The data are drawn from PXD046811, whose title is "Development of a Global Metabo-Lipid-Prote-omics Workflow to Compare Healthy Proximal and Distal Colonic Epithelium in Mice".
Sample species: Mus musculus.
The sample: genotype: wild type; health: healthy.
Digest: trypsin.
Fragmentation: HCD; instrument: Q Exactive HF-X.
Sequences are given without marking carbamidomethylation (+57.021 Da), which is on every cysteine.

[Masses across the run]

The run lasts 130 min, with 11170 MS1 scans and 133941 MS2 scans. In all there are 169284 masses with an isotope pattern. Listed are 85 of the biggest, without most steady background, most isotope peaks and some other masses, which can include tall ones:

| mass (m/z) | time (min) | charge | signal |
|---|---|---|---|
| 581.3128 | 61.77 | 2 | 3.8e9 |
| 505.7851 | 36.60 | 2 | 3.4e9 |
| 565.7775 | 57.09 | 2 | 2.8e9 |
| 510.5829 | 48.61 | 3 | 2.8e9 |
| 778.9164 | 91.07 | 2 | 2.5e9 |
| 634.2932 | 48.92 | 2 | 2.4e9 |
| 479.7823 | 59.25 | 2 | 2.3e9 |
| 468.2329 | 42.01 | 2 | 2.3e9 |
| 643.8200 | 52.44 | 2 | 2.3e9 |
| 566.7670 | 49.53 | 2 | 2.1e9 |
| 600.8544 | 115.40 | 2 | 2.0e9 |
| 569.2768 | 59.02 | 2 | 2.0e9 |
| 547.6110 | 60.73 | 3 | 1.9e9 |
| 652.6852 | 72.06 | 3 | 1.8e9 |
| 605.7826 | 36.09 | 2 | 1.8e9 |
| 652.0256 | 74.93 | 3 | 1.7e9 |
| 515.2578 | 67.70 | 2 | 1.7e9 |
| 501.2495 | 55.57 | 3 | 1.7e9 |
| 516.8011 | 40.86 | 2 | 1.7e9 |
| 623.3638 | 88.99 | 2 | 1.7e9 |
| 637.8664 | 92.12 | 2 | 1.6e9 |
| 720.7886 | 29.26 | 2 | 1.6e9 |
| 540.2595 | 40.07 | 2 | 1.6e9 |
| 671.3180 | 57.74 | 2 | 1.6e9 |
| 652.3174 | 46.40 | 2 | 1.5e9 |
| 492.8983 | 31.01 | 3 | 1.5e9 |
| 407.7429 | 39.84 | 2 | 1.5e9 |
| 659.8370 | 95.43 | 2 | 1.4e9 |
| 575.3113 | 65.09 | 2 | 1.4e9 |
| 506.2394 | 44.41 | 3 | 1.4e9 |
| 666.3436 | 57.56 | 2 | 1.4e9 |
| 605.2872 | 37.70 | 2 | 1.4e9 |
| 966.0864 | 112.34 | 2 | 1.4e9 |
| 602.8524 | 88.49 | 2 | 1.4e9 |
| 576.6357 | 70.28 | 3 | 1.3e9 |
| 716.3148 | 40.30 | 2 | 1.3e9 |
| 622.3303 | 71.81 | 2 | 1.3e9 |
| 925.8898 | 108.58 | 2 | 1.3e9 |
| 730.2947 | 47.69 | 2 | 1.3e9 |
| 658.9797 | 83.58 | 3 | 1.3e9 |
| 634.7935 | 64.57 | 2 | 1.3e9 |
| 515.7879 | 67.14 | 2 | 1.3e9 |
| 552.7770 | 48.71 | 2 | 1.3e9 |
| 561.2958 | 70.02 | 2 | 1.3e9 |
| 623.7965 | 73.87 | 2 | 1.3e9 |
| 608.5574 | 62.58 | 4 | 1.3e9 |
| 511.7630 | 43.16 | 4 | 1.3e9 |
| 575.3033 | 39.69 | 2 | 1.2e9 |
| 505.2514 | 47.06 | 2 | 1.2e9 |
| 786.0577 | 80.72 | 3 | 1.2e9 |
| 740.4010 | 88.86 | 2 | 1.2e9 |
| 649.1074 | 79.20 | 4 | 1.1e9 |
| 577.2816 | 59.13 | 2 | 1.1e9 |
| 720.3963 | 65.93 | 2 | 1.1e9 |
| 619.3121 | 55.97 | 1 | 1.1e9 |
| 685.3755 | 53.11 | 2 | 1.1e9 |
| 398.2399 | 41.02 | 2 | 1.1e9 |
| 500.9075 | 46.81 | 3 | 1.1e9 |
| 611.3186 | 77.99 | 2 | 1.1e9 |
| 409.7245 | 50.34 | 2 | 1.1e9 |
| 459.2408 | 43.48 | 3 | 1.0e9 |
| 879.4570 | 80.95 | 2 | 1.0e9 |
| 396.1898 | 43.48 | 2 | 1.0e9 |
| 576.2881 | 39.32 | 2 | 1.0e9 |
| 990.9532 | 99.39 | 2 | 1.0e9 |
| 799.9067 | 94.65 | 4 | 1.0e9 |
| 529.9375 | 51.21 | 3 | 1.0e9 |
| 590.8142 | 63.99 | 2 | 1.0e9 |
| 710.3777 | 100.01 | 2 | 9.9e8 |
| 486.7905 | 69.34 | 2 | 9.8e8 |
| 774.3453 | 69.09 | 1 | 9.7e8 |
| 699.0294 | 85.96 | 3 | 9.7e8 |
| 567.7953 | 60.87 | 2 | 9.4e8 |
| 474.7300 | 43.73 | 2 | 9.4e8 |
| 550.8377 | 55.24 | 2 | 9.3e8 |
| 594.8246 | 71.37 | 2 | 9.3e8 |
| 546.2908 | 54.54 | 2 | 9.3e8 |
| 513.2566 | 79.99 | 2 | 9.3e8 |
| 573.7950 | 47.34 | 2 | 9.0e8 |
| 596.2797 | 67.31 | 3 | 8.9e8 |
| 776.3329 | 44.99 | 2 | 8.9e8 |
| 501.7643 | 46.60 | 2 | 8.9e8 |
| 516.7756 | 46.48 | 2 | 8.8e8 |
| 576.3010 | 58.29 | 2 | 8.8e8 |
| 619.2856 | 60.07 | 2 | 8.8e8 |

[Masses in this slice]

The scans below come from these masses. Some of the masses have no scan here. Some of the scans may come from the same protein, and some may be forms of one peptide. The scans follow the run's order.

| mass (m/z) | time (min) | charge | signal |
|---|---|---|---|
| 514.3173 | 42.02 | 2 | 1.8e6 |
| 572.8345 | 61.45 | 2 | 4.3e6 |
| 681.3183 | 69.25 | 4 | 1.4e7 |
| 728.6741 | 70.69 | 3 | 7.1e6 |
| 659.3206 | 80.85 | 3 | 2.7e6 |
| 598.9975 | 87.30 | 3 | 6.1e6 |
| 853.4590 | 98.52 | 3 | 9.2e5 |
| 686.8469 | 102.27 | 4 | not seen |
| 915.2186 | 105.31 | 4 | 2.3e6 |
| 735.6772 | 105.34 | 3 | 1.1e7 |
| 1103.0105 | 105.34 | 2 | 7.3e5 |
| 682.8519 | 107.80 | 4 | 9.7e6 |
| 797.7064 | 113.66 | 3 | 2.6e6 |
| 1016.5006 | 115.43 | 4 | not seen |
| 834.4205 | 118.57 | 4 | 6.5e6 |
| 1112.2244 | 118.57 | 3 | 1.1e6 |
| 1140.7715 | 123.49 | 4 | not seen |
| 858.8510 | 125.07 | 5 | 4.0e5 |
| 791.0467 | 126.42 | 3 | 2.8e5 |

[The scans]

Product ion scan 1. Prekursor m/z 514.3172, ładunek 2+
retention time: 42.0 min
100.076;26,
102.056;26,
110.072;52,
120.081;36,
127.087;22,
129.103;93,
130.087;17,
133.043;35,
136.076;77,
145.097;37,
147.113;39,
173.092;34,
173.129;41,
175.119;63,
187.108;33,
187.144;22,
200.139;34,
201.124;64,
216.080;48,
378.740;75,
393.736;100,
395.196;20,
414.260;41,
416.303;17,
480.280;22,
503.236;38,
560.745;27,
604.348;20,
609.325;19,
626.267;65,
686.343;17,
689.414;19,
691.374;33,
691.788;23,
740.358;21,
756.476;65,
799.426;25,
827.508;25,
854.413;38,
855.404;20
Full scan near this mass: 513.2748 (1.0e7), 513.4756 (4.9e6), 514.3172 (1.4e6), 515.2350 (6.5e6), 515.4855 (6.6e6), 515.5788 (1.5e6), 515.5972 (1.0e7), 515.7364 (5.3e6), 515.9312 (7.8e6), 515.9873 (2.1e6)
Fragment assignments: y1 at 175.119; y3 at 416.303; y7 at 756.476; y7 2+ at 378.740; y8 at 827.508; y8 2+ at 414.260; b2 at 201.124; a2 at 173.129
Leading candidate: SLAPTAAIKR
Assignment confidence: very likely
Runners-up: none close

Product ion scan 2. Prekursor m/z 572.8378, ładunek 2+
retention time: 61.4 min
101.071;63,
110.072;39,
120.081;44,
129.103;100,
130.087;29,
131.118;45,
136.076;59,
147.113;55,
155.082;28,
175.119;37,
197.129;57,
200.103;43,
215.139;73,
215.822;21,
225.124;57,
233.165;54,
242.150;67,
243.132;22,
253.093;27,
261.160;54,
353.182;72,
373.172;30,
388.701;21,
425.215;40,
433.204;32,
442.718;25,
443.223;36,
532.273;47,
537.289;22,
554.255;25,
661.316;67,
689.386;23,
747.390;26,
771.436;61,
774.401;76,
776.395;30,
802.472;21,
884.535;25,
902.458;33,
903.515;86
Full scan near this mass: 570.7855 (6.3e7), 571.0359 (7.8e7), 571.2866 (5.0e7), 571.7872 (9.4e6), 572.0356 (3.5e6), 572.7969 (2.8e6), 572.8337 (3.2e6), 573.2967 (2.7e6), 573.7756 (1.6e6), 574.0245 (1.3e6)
Fragment assignments: y1 at 147.113; y6 at 689.386; y7 at 802.472; y8 at 903.515; b2 at 242.150; y1-H2O at 129.103; y1-NH3 at 130.087; b2-NH3 at 225.124; immonium Q at 101.071
Leading candidate: LQTLQTALEK
Assignment confidence: very likely
Runners-up: none close
Further peaks fit a co-eluting peptide: ELQLEVEER, charge 2, m/z 572.80; its peaks: y1 at 175.119; b2 at 243.132; y3 at 433.204; y4 at 532.273; y5 at 661.316; y6 at 774.401; y7 at 902.458

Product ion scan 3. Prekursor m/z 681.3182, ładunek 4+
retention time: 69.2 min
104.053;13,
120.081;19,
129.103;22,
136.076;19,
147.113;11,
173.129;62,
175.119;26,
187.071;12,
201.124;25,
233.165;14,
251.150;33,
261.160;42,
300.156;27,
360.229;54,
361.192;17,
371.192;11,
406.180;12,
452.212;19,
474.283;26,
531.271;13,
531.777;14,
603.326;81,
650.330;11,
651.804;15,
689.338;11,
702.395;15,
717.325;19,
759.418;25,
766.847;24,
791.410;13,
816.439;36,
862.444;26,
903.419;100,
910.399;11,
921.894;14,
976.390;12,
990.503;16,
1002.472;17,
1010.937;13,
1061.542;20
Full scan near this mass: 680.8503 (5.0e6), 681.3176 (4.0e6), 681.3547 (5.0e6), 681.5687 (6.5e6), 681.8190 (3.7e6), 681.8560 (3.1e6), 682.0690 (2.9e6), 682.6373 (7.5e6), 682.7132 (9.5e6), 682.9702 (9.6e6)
Fragment assignments: y1 at 175.119; y3 at 474.283; y4 at 603.326; y5 at 702.395; y6 at 759.418; y7 at 816.439; b2 at 251.150; b6 at 650.330; b12 2+ at 651.804; b13 2+ at 717.325; b17 2+ at 910.399; b20 2+ at 1010.937; immonium M at 104.053
Leading candidate: LHSSPQMAAQHNMVDDGSGGVEIWR
Assignment confidence: near certain
Runners-up: none close
Further peaks fit a co-eluting peptide: DAIAQAEMDLKR, charge 2, m/z 680.85; its peaks: b2 at 187.071; b3 at 300.156; b4 at 371.192; y6 at 791.410; y7 at 862.444; y8 at 990.503; y9 at 1061.542

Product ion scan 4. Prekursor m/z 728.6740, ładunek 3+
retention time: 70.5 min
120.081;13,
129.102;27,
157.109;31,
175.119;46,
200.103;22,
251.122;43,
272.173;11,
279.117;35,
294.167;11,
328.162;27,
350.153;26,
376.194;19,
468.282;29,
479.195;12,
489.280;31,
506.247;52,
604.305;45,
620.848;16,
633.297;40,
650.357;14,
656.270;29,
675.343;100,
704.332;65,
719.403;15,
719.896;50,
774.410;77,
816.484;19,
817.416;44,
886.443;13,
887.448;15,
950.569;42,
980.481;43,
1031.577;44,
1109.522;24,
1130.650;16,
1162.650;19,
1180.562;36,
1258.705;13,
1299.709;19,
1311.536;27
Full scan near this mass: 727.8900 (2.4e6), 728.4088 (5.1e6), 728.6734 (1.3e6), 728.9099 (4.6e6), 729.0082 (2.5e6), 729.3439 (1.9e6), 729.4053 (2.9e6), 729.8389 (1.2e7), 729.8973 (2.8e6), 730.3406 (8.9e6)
Fragment assignments: y1 at 175.119; y3 at 376.194; y4 at 489.280; y5 at 604.305; y6 at 675.343; y7 at 774.410; b4 at 468.282; b12 at 1311.536; b12 2+ at 656.270; y1-H2O at 157.109
Leading candidate: KPELPDGDNDDDVVADISNR
Assignment confidence: very likely
Runners-up: none close
Further peaks fit a co-eluting peptide: RHPDYSVSLLLR, charge 2, m/z 728.41; its peaks: b2 at 294.167; b4 at 506.247; y8 at 950.569; y10 at 1162.650; y11 at 1299.709

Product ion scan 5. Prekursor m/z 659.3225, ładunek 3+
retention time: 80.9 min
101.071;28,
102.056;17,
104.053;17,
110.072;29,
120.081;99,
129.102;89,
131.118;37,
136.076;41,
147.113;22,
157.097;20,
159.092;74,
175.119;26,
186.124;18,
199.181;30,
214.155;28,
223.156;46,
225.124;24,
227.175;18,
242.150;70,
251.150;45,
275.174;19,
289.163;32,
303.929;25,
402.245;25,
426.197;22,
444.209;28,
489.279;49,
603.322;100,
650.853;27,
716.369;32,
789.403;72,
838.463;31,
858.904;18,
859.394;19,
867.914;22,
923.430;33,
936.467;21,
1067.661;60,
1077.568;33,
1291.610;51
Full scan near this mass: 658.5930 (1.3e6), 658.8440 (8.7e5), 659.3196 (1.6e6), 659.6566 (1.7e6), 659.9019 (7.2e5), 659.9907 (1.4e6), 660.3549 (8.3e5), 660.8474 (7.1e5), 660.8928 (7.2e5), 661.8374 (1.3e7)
Fragment assignments: y1 at 175.119; y3 at 289.163; y4 at 402.245; y5 at 489.279; y6 at 603.322; y7 at 789.403; y8 at 936.467; y11 at 1291.610; y15 2+ at 867.914; b2 at 242.150; y15-H2O 2+ at 858.904; y15-NH3 2+ at 859.394; y16-NH3 2+ at 923.430; b2-NH3 at 225.124; a2 at 214.155; internal-GK at 186.124; internal-EGKE at 444.209; immonium Q at 101.071; immonium E at 102.056; immonium F at 120.081; immonium W at 159.092
Leading candidate: IQEGKEPEEFWNSLGGR
Assignment confidence: near certain
Runners-up: none close

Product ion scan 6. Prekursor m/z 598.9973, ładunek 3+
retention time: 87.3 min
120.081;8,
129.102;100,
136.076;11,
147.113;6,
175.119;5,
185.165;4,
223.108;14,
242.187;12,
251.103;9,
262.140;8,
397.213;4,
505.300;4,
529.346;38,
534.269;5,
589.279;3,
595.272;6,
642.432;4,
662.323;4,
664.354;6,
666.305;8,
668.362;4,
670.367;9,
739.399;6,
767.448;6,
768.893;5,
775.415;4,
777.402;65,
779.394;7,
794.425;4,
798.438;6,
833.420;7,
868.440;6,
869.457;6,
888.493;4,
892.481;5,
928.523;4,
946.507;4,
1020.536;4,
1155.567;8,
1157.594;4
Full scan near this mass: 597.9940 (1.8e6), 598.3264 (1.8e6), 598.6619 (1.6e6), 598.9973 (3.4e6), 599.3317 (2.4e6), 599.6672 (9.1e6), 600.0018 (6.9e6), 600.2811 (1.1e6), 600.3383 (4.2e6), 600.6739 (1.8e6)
Fragment assignments: y1 at 147.113; y2 at 262.140; y5 at 595.272; y6 at 666.305; y7 at 779.394; y8 at 892.481; y9 at 1020.536; y10 at 1157.594; y12 2+ at 664.354; y14 2+ at 777.402; b2 at 242.187; y1-H2O at 129.102; y14-NH3 2+ at 768.893; internal-PEGLH at 534.269; internal-PEGLHQ at 662.323; immonium F at 120.081
Leading candidate: LKPEGLHQLLAGFEDK
Assignment confidence: near certain
Runners-up: none close

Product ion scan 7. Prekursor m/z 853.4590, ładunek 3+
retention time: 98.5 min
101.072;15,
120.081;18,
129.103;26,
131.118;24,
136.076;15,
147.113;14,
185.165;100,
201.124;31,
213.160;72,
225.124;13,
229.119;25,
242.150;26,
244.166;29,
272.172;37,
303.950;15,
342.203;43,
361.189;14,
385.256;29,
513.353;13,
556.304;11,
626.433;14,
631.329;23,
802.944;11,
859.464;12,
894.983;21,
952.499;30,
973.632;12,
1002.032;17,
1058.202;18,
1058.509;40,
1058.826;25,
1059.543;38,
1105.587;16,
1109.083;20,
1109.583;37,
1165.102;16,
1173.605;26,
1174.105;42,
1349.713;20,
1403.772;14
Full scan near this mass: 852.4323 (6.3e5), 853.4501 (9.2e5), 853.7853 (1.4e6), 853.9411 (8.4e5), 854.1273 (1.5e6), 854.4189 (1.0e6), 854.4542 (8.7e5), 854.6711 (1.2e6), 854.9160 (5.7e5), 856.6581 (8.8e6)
Fragment assignments: y2 at 272.172; y3 at 385.256; y4 at 513.353; y5 at 626.433; y8 at 973.632; y12 at 1403.772; y15 2+ at 859.464; y16 2+ at 894.983; y17 2+ at 952.499; y18 2+ at 1002.032; y19 2+ at 1059.543; y20 2+ at 1109.083; y21 2+ at 1173.605; b2 at 213.160; b3 at 342.203; b5 at 556.304; y21-NH3 2+ at 1165.102; a2 at 185.165; internal-SL at 201.124; internal-VE at 229.119; immonium F at 120.081; y20 2+ isotope at 1109.583; y21 2+ isotope at 1174.105
Leading candidate: IVEVDVDANSLNSNDTFVLKLPR
Assignment confidence: very likely
Runners-up: none close

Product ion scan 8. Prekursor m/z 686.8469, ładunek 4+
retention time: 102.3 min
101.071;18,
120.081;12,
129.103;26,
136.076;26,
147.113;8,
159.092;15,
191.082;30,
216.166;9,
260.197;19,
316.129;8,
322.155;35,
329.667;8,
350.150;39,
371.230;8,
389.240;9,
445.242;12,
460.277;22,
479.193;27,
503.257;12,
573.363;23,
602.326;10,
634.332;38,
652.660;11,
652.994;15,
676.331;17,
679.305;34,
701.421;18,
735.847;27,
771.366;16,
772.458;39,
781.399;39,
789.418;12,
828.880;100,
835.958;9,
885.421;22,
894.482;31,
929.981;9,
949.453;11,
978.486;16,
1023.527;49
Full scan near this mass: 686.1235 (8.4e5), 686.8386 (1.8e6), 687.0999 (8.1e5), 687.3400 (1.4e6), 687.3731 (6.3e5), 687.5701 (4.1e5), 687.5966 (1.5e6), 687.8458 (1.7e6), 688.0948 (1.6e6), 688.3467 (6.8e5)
Fragment assignments: y1 at 147.113; y4 at 445.242; y17 2+ at 978.486; y17 3+ at 652.660; b6 at 676.331; b7 at 789.418; y1-H2O at 129.103; b6-H2O 2+ at 329.667; b12-H2O 2+ at 679.305; b13-H2O 2+ at 735.847; immonium W at 159.092; y17 3+ isotope at 652.994
Leading candidate: KPTTTM[+15.9949]IPDVDCLLWAIGRDPNSK
Assignment confidence: toss-up
Runners-up: none close
Further peaks fit a co-eluting peptide: YWEIFPNTFR, charge 2, m/z 686.84; its peaks: b2 at 350.150; b3 at 479.193; y5 at 634.332; y6 at 781.399; y7 at 894.482; y8 at 1023.527

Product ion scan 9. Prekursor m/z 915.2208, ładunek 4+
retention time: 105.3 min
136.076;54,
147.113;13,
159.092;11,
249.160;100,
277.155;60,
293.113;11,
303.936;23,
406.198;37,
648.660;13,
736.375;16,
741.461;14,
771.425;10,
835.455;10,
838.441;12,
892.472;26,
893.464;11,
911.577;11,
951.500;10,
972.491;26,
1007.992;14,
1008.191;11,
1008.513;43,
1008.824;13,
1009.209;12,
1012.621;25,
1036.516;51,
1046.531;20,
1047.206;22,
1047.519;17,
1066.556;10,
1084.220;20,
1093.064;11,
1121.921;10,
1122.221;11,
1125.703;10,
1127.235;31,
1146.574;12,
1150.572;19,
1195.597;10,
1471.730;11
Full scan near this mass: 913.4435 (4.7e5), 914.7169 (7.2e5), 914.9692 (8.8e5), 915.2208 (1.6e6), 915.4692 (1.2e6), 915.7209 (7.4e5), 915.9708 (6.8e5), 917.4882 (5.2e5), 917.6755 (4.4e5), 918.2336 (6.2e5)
Fragment assignments: y1 at 147.113; y6 at 741.461; y8 at 911.577; y9 at 1012.621; y10 at 1125.703; y13 2+ at 771.425; y14 2+ at 835.455; y15 2+ at 892.472; y16 2+ at 972.491; y16 3+ at 648.660; y17 2+ at 1007.992; y18 2+ at 1036.516; y19 2+ at 1093.064; y20 2+ at 1150.572; y25 3+ at 951.500; y27 3+ at 1008.191; y28 3+ at 1046.531; y29 3+ at 1084.220; y30 3+ at 1127.235; b2 at 277.155; b3 at 406.198; b10 at 1146.574; b13 at 1471.730; b13 2+ at 736.375; a2 at 249.160; internal-YE at 293.113; immonium Y at 136.076; immonium W at 159.092
Leading candidate: LYELDGLREGPIDLGACNQDDWITAVRPVIEK picked at isotope +2
Assignment confidence: near certain
Runners-up: none close

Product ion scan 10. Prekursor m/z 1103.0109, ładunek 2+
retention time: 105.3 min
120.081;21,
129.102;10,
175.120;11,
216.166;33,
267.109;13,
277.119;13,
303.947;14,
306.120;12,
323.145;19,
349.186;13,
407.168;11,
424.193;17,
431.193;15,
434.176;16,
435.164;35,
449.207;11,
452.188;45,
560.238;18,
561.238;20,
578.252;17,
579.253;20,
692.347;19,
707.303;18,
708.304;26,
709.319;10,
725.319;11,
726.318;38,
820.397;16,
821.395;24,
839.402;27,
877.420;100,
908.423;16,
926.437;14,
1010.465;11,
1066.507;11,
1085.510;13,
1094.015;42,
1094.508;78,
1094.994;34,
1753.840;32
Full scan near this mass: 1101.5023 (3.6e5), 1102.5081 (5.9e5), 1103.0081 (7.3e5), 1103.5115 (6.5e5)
Fragment assignments: y1 at 175.120; y3 at 349.186; y6 at 707.303; y7 at 820.397; y15 at 1753.840; y15 2+ at 877.420; y17 2+ at 1010.465; b3 at 323.145; b4 at 452.188; b3-NH3 at 306.120; b4-H2O at 434.176; b4-NH3 at 435.164; a4 at 424.193; precursor-H2O 2+ at 1094.015; precursor-NH3 2+ at 1094.508; internal-HE at 267.109; immonium F at 120.081
Leading candidate: QGHEPPTFTGWFLGWDSSR
Assignment confidence: very likely
Runners-up: none close

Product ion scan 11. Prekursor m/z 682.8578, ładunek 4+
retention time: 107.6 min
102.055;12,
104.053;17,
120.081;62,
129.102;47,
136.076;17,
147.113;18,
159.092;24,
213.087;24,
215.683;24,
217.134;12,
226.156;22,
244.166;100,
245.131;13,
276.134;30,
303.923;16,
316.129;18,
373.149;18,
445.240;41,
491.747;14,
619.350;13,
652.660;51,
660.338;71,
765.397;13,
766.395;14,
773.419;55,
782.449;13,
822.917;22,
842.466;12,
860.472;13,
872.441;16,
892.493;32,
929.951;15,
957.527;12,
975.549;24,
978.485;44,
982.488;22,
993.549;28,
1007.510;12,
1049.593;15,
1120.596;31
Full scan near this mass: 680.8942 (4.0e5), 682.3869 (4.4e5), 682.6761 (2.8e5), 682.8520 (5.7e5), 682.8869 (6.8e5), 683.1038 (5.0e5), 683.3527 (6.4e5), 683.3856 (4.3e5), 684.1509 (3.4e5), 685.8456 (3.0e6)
Fragment assignments: y1 at 147.113; y4 at 445.240; y9 at 957.527; y13 2+ at 765.397; y14 2+ at 822.917; y15 2+ at 872.441; y16 2+ at 929.951; y17 3+ at 652.660; b2 at 226.156; b6 at 660.338; b7 at 773.419; b17 2+ at 978.485; y1-H2O at 129.102; immonium M at 104.053; immonium W at 159.092
Leading candidate: KPTTTMIPDVDCLLWAIGRDPNSK
Assignment confidence: very likely
Runners-up: none close

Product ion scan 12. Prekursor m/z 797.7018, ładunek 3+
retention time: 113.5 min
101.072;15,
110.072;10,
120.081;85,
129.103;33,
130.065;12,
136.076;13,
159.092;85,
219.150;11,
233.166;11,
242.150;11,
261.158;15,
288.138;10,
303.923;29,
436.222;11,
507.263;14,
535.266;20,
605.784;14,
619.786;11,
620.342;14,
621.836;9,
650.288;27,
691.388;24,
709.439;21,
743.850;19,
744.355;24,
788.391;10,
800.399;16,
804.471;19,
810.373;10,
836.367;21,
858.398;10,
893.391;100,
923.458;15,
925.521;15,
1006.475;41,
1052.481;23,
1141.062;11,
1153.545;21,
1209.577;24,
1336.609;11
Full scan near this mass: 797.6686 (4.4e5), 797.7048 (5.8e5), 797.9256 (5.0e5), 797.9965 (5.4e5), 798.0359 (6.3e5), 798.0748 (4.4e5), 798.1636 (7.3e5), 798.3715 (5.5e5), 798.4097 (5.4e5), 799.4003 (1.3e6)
Compared with scan 10, this peptide measures about 186.08 Da heavier. Moved by the same mass: that scan's y3 to 535.266 (y4 here), y6 to 893.391 (y7 here), y7 to 1006.475 (y8 here).
Fragment assignments: y4 at 535.266; y5 at 650.288; y6 at 836.367; y7 at 893.391; y8 at 1006.475; y9 at 1153.545; b10 at 1052.481; b11 2+ at 619.786; a1 at 101.072; internal-FL-CO at 233.166; internal-FL at 261.158; immonium H at 110.072; immonium F at 120.081; immonium W at 159.092
Leading candidate: QGHEPPTFTGWFLGWDSSRW
Assignment confidence: very likely
Runners-up: none close

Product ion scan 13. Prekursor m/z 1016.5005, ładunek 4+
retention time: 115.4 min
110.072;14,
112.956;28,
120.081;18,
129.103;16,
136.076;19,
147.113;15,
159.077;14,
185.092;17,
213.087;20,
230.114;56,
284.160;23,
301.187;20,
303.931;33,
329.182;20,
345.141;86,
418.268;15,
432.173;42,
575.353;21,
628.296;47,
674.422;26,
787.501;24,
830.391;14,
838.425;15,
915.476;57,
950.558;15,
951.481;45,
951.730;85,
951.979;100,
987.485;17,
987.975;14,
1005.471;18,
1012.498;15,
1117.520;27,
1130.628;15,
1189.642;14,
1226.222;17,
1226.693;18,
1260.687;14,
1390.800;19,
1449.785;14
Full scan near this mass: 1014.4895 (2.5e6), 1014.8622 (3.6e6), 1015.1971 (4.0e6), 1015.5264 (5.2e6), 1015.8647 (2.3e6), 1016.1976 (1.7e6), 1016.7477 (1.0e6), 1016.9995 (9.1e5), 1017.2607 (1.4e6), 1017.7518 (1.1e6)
Fragment assignments: y1 at 147.113; y10 at 1189.642; y11 at 1260.687; y16 2+ at 915.476; y33 4+ at 951.481; b8 at 1005.471; b19 2+ at 1117.520; y1-H2O at 129.103; immonium H at 110.072; immonium F at 120.081; immonium Y at 136.076; y33 4+ isotope at 951.730; y33 4+ 2nd isotope at 951.979
Leading candidate: MEPENKYLPELMAEKDSLDPSFTHAMQLLSVEIEK
Assignment confidence: toss-up
Runners-up: none close

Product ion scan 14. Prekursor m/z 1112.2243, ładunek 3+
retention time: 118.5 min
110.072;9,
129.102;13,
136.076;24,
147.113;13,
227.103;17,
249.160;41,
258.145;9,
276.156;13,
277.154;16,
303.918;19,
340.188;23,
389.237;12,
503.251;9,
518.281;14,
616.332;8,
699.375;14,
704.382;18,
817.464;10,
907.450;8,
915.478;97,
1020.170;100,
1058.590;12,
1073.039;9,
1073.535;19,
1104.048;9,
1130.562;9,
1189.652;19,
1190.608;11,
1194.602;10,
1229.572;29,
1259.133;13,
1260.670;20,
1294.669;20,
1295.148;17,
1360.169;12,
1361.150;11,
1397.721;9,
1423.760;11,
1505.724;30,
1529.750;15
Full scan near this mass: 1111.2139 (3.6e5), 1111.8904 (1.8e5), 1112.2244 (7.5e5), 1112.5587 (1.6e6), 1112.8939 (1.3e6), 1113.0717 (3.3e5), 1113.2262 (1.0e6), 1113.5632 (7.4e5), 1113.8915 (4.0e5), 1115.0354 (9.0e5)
Fragment assignments: y1 at 147.113; y2 at 276.156; y3 at 389.237; y4 at 518.281; y6 at 704.382; y7 at 817.464; y9 at 1058.590; y10 at 1189.652; y11 at 1260.670; y12 at 1397.721; y12 2+ at 699.375; y16 2+ at 915.478; y19 2+ at 1073.039; y20 2+ at 1130.562; y21 2+ at 1194.602; y22 2+ at 1259.133; y23 2+ at 1294.669; y24 2+ at 1360.169; y27 2+ at 1529.750; y27 3+ at 1020.170; b2 at 277.154; b4 at 503.251; b5 at 616.332; b13 at 1505.724; y1-H2O at 129.102; y2-H2O at 258.145; a2 at 249.160; internal-PE at 227.103; internal-LPE at 340.188; immonium H at 110.072; immonium Y at 136.076; y19 2+ isotope at 1073.535
Leading candidate: YLPELMAEKDSLDPSFTHAMQLLSVEIEK
Assignment confidence: near certain
Runners-up: none close

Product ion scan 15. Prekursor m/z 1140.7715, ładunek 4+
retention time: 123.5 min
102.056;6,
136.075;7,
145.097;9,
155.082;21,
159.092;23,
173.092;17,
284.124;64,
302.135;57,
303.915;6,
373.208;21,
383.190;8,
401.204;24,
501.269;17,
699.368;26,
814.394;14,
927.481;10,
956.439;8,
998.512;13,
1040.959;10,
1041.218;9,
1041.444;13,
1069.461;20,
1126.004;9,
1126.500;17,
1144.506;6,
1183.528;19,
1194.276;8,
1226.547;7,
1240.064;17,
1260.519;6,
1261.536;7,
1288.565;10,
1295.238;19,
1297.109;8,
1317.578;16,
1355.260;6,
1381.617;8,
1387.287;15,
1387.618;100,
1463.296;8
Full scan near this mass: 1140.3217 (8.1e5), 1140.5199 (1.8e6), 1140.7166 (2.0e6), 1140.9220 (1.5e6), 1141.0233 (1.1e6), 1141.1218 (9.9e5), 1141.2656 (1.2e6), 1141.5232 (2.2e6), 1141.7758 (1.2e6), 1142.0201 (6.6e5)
Fragment assignments: y7 at 956.439; y10 at 1260.519; y16 2+ at 1040.959; y17 2+ at 1069.461; y18 2+ at 1126.004; y19 2+ at 1183.528; y20 2+ at 1240.064; y34 3+ at 1387.287; b2 at 173.092; b3 at 302.135; b4 at 401.204; b2-H2O at 155.082; b3-H2O at 284.124; b4-H2O at 383.190; a2 at 145.097; a4 at 373.208; immonium E at 102.056; immonium Y at 136.075; immonium W at 159.092; y18 2+ isotope at 1126.500
Leading candidate: ATEVPLSWESFNKGDCFIIDLGTEIYQWCGSSCNKYER
Assignment confidence: very likely
Runners-up: none close

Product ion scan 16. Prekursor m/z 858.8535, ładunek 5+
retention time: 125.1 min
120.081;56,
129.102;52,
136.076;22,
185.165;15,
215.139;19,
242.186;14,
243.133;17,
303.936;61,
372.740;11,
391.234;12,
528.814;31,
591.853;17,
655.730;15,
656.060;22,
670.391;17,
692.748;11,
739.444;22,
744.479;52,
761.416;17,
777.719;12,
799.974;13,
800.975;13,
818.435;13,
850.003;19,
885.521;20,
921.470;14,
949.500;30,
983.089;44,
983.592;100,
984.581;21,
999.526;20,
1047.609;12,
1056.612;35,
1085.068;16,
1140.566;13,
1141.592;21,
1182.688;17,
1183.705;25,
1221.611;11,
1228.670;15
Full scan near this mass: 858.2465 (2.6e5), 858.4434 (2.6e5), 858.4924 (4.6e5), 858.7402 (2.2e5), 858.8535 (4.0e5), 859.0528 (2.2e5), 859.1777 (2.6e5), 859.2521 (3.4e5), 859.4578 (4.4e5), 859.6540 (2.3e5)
Fragment assignments: y6 at 744.479; y6 2+ at 372.740; y9 at 1056.612; y9 2+ at 528.814; y11 at 1228.670; b2 at 242.186; b20 2+ at 1085.068; b21 2+ at 1141.592; b21 3+ at 761.416; b22 2+ at 1221.611; b11-H2O at 1182.688; b11-NH3 at 1183.705; b11-H2O 2+ at 591.853; immonium F at 120.081; immonium Y at 136.076
Leading candidate: LKPEGLHQLLAGFEDKSAYALCTFALSTGDPSQPVLLFR
Assignment confidence: toss-up
Runners-up: none close

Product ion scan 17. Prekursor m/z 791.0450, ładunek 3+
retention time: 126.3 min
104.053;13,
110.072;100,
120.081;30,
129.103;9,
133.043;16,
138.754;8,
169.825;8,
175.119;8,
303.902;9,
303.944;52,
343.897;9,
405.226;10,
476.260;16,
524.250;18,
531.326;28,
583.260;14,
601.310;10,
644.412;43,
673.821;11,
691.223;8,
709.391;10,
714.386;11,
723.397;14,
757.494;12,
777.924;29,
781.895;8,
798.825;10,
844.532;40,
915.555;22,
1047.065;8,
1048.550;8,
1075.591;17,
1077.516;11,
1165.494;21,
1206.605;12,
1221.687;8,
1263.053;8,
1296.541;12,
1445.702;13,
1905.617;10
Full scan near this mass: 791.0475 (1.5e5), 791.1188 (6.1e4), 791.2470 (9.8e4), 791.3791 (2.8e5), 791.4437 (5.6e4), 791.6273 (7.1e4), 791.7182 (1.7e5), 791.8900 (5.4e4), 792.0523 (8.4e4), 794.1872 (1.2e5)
Fragment assignments: y1 at 175.119; y5 at 531.326; y6 at 644.412; y7 at 757.494; y8 at 844.532; y9 at 915.555; y10 at 1075.591; b10 at 1165.494; b10 2+ at 583.260; b11 at 1296.541; b14-H2O 2+ at 798.825; immonium M at 104.053; immonium H at 110.072; immonium F at 120.081; immonium C(cam) at 133.043
Leading candidate: LGSHTMDFFEMCASLITALAR
Assignment confidence: very likely
Runners-up: none close

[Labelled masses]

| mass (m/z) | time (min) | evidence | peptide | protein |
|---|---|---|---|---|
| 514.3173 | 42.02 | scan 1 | SLAPTAAIKR | Itih2 |
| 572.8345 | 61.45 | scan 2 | LQTLQTALEK | Cux1 |
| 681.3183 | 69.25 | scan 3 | LHSSPQMAAQHNMVDDGSGGVEIWR | Scin |
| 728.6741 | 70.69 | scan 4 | KPELPDGDNDDDVVADISNR | Scin |
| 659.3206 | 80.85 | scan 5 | IQEGKEPEEFWNSLGGR | Scin |
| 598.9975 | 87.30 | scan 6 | LKPEGLHQLLAGFEDK | Itpa |
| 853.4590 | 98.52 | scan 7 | IVEVDVDANSLNSNDTFVLKLPR | Scin |
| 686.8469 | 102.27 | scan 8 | KPTTTM[+15.9949]IPDVDCLLWAIGRDPNSK (uncertain) | Gsr, if the peptide is right |
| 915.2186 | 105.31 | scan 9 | LYELDGLREGPIDLGACNQDDWITAVRPVIEK picked at isotope +2 | Uchl5 |
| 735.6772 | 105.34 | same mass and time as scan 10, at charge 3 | QGHEPPTFTGWFLGWDSSR | Scin |
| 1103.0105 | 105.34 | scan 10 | QGHEPPTFTGWFLGWDSSR | Scin |
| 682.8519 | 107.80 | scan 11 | KPTTTMIPDVDCLLWAIGRDPNSK | Gsr |
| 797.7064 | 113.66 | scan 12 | QGHEPPTFTGWFLGWDSSRW | Scin |
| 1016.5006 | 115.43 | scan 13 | MEPENKYLPELMAEKDSLDPSFTHAMQLLSVEIEK (uncertain) | Khdrbs1, if the peptide is right |
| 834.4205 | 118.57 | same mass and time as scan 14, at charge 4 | YLPELMAEKDSLDPSFTHAMQLLSVEIEK | Khdrbs1 |
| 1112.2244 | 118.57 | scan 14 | YLPELMAEKDSLDPSFTHAMQLLSVEIEK | Khdrbs1 |
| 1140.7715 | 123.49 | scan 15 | ATEVPLSWESFNKGDCFIIDLGTEIYQWCGSSCNKYER | Scin |
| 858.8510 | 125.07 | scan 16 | LKPEGLHQLLAGFEDKSAYALCTFALSTGDPSQPVLLFR (uncertain) | Itpa, if the peptide is right |
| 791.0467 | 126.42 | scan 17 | LGSHTMDFFEMCASLITALAR | Prkaa2 |

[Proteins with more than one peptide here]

- Scans 3, 4, 5, 7, 10, 12 and 15: 7 peptides of Scinderin (Scin, Q60604). These scans cover residues 150-187, 227-246, 378-402, 525-547, 580-596 and 696-715 of its 715 residues.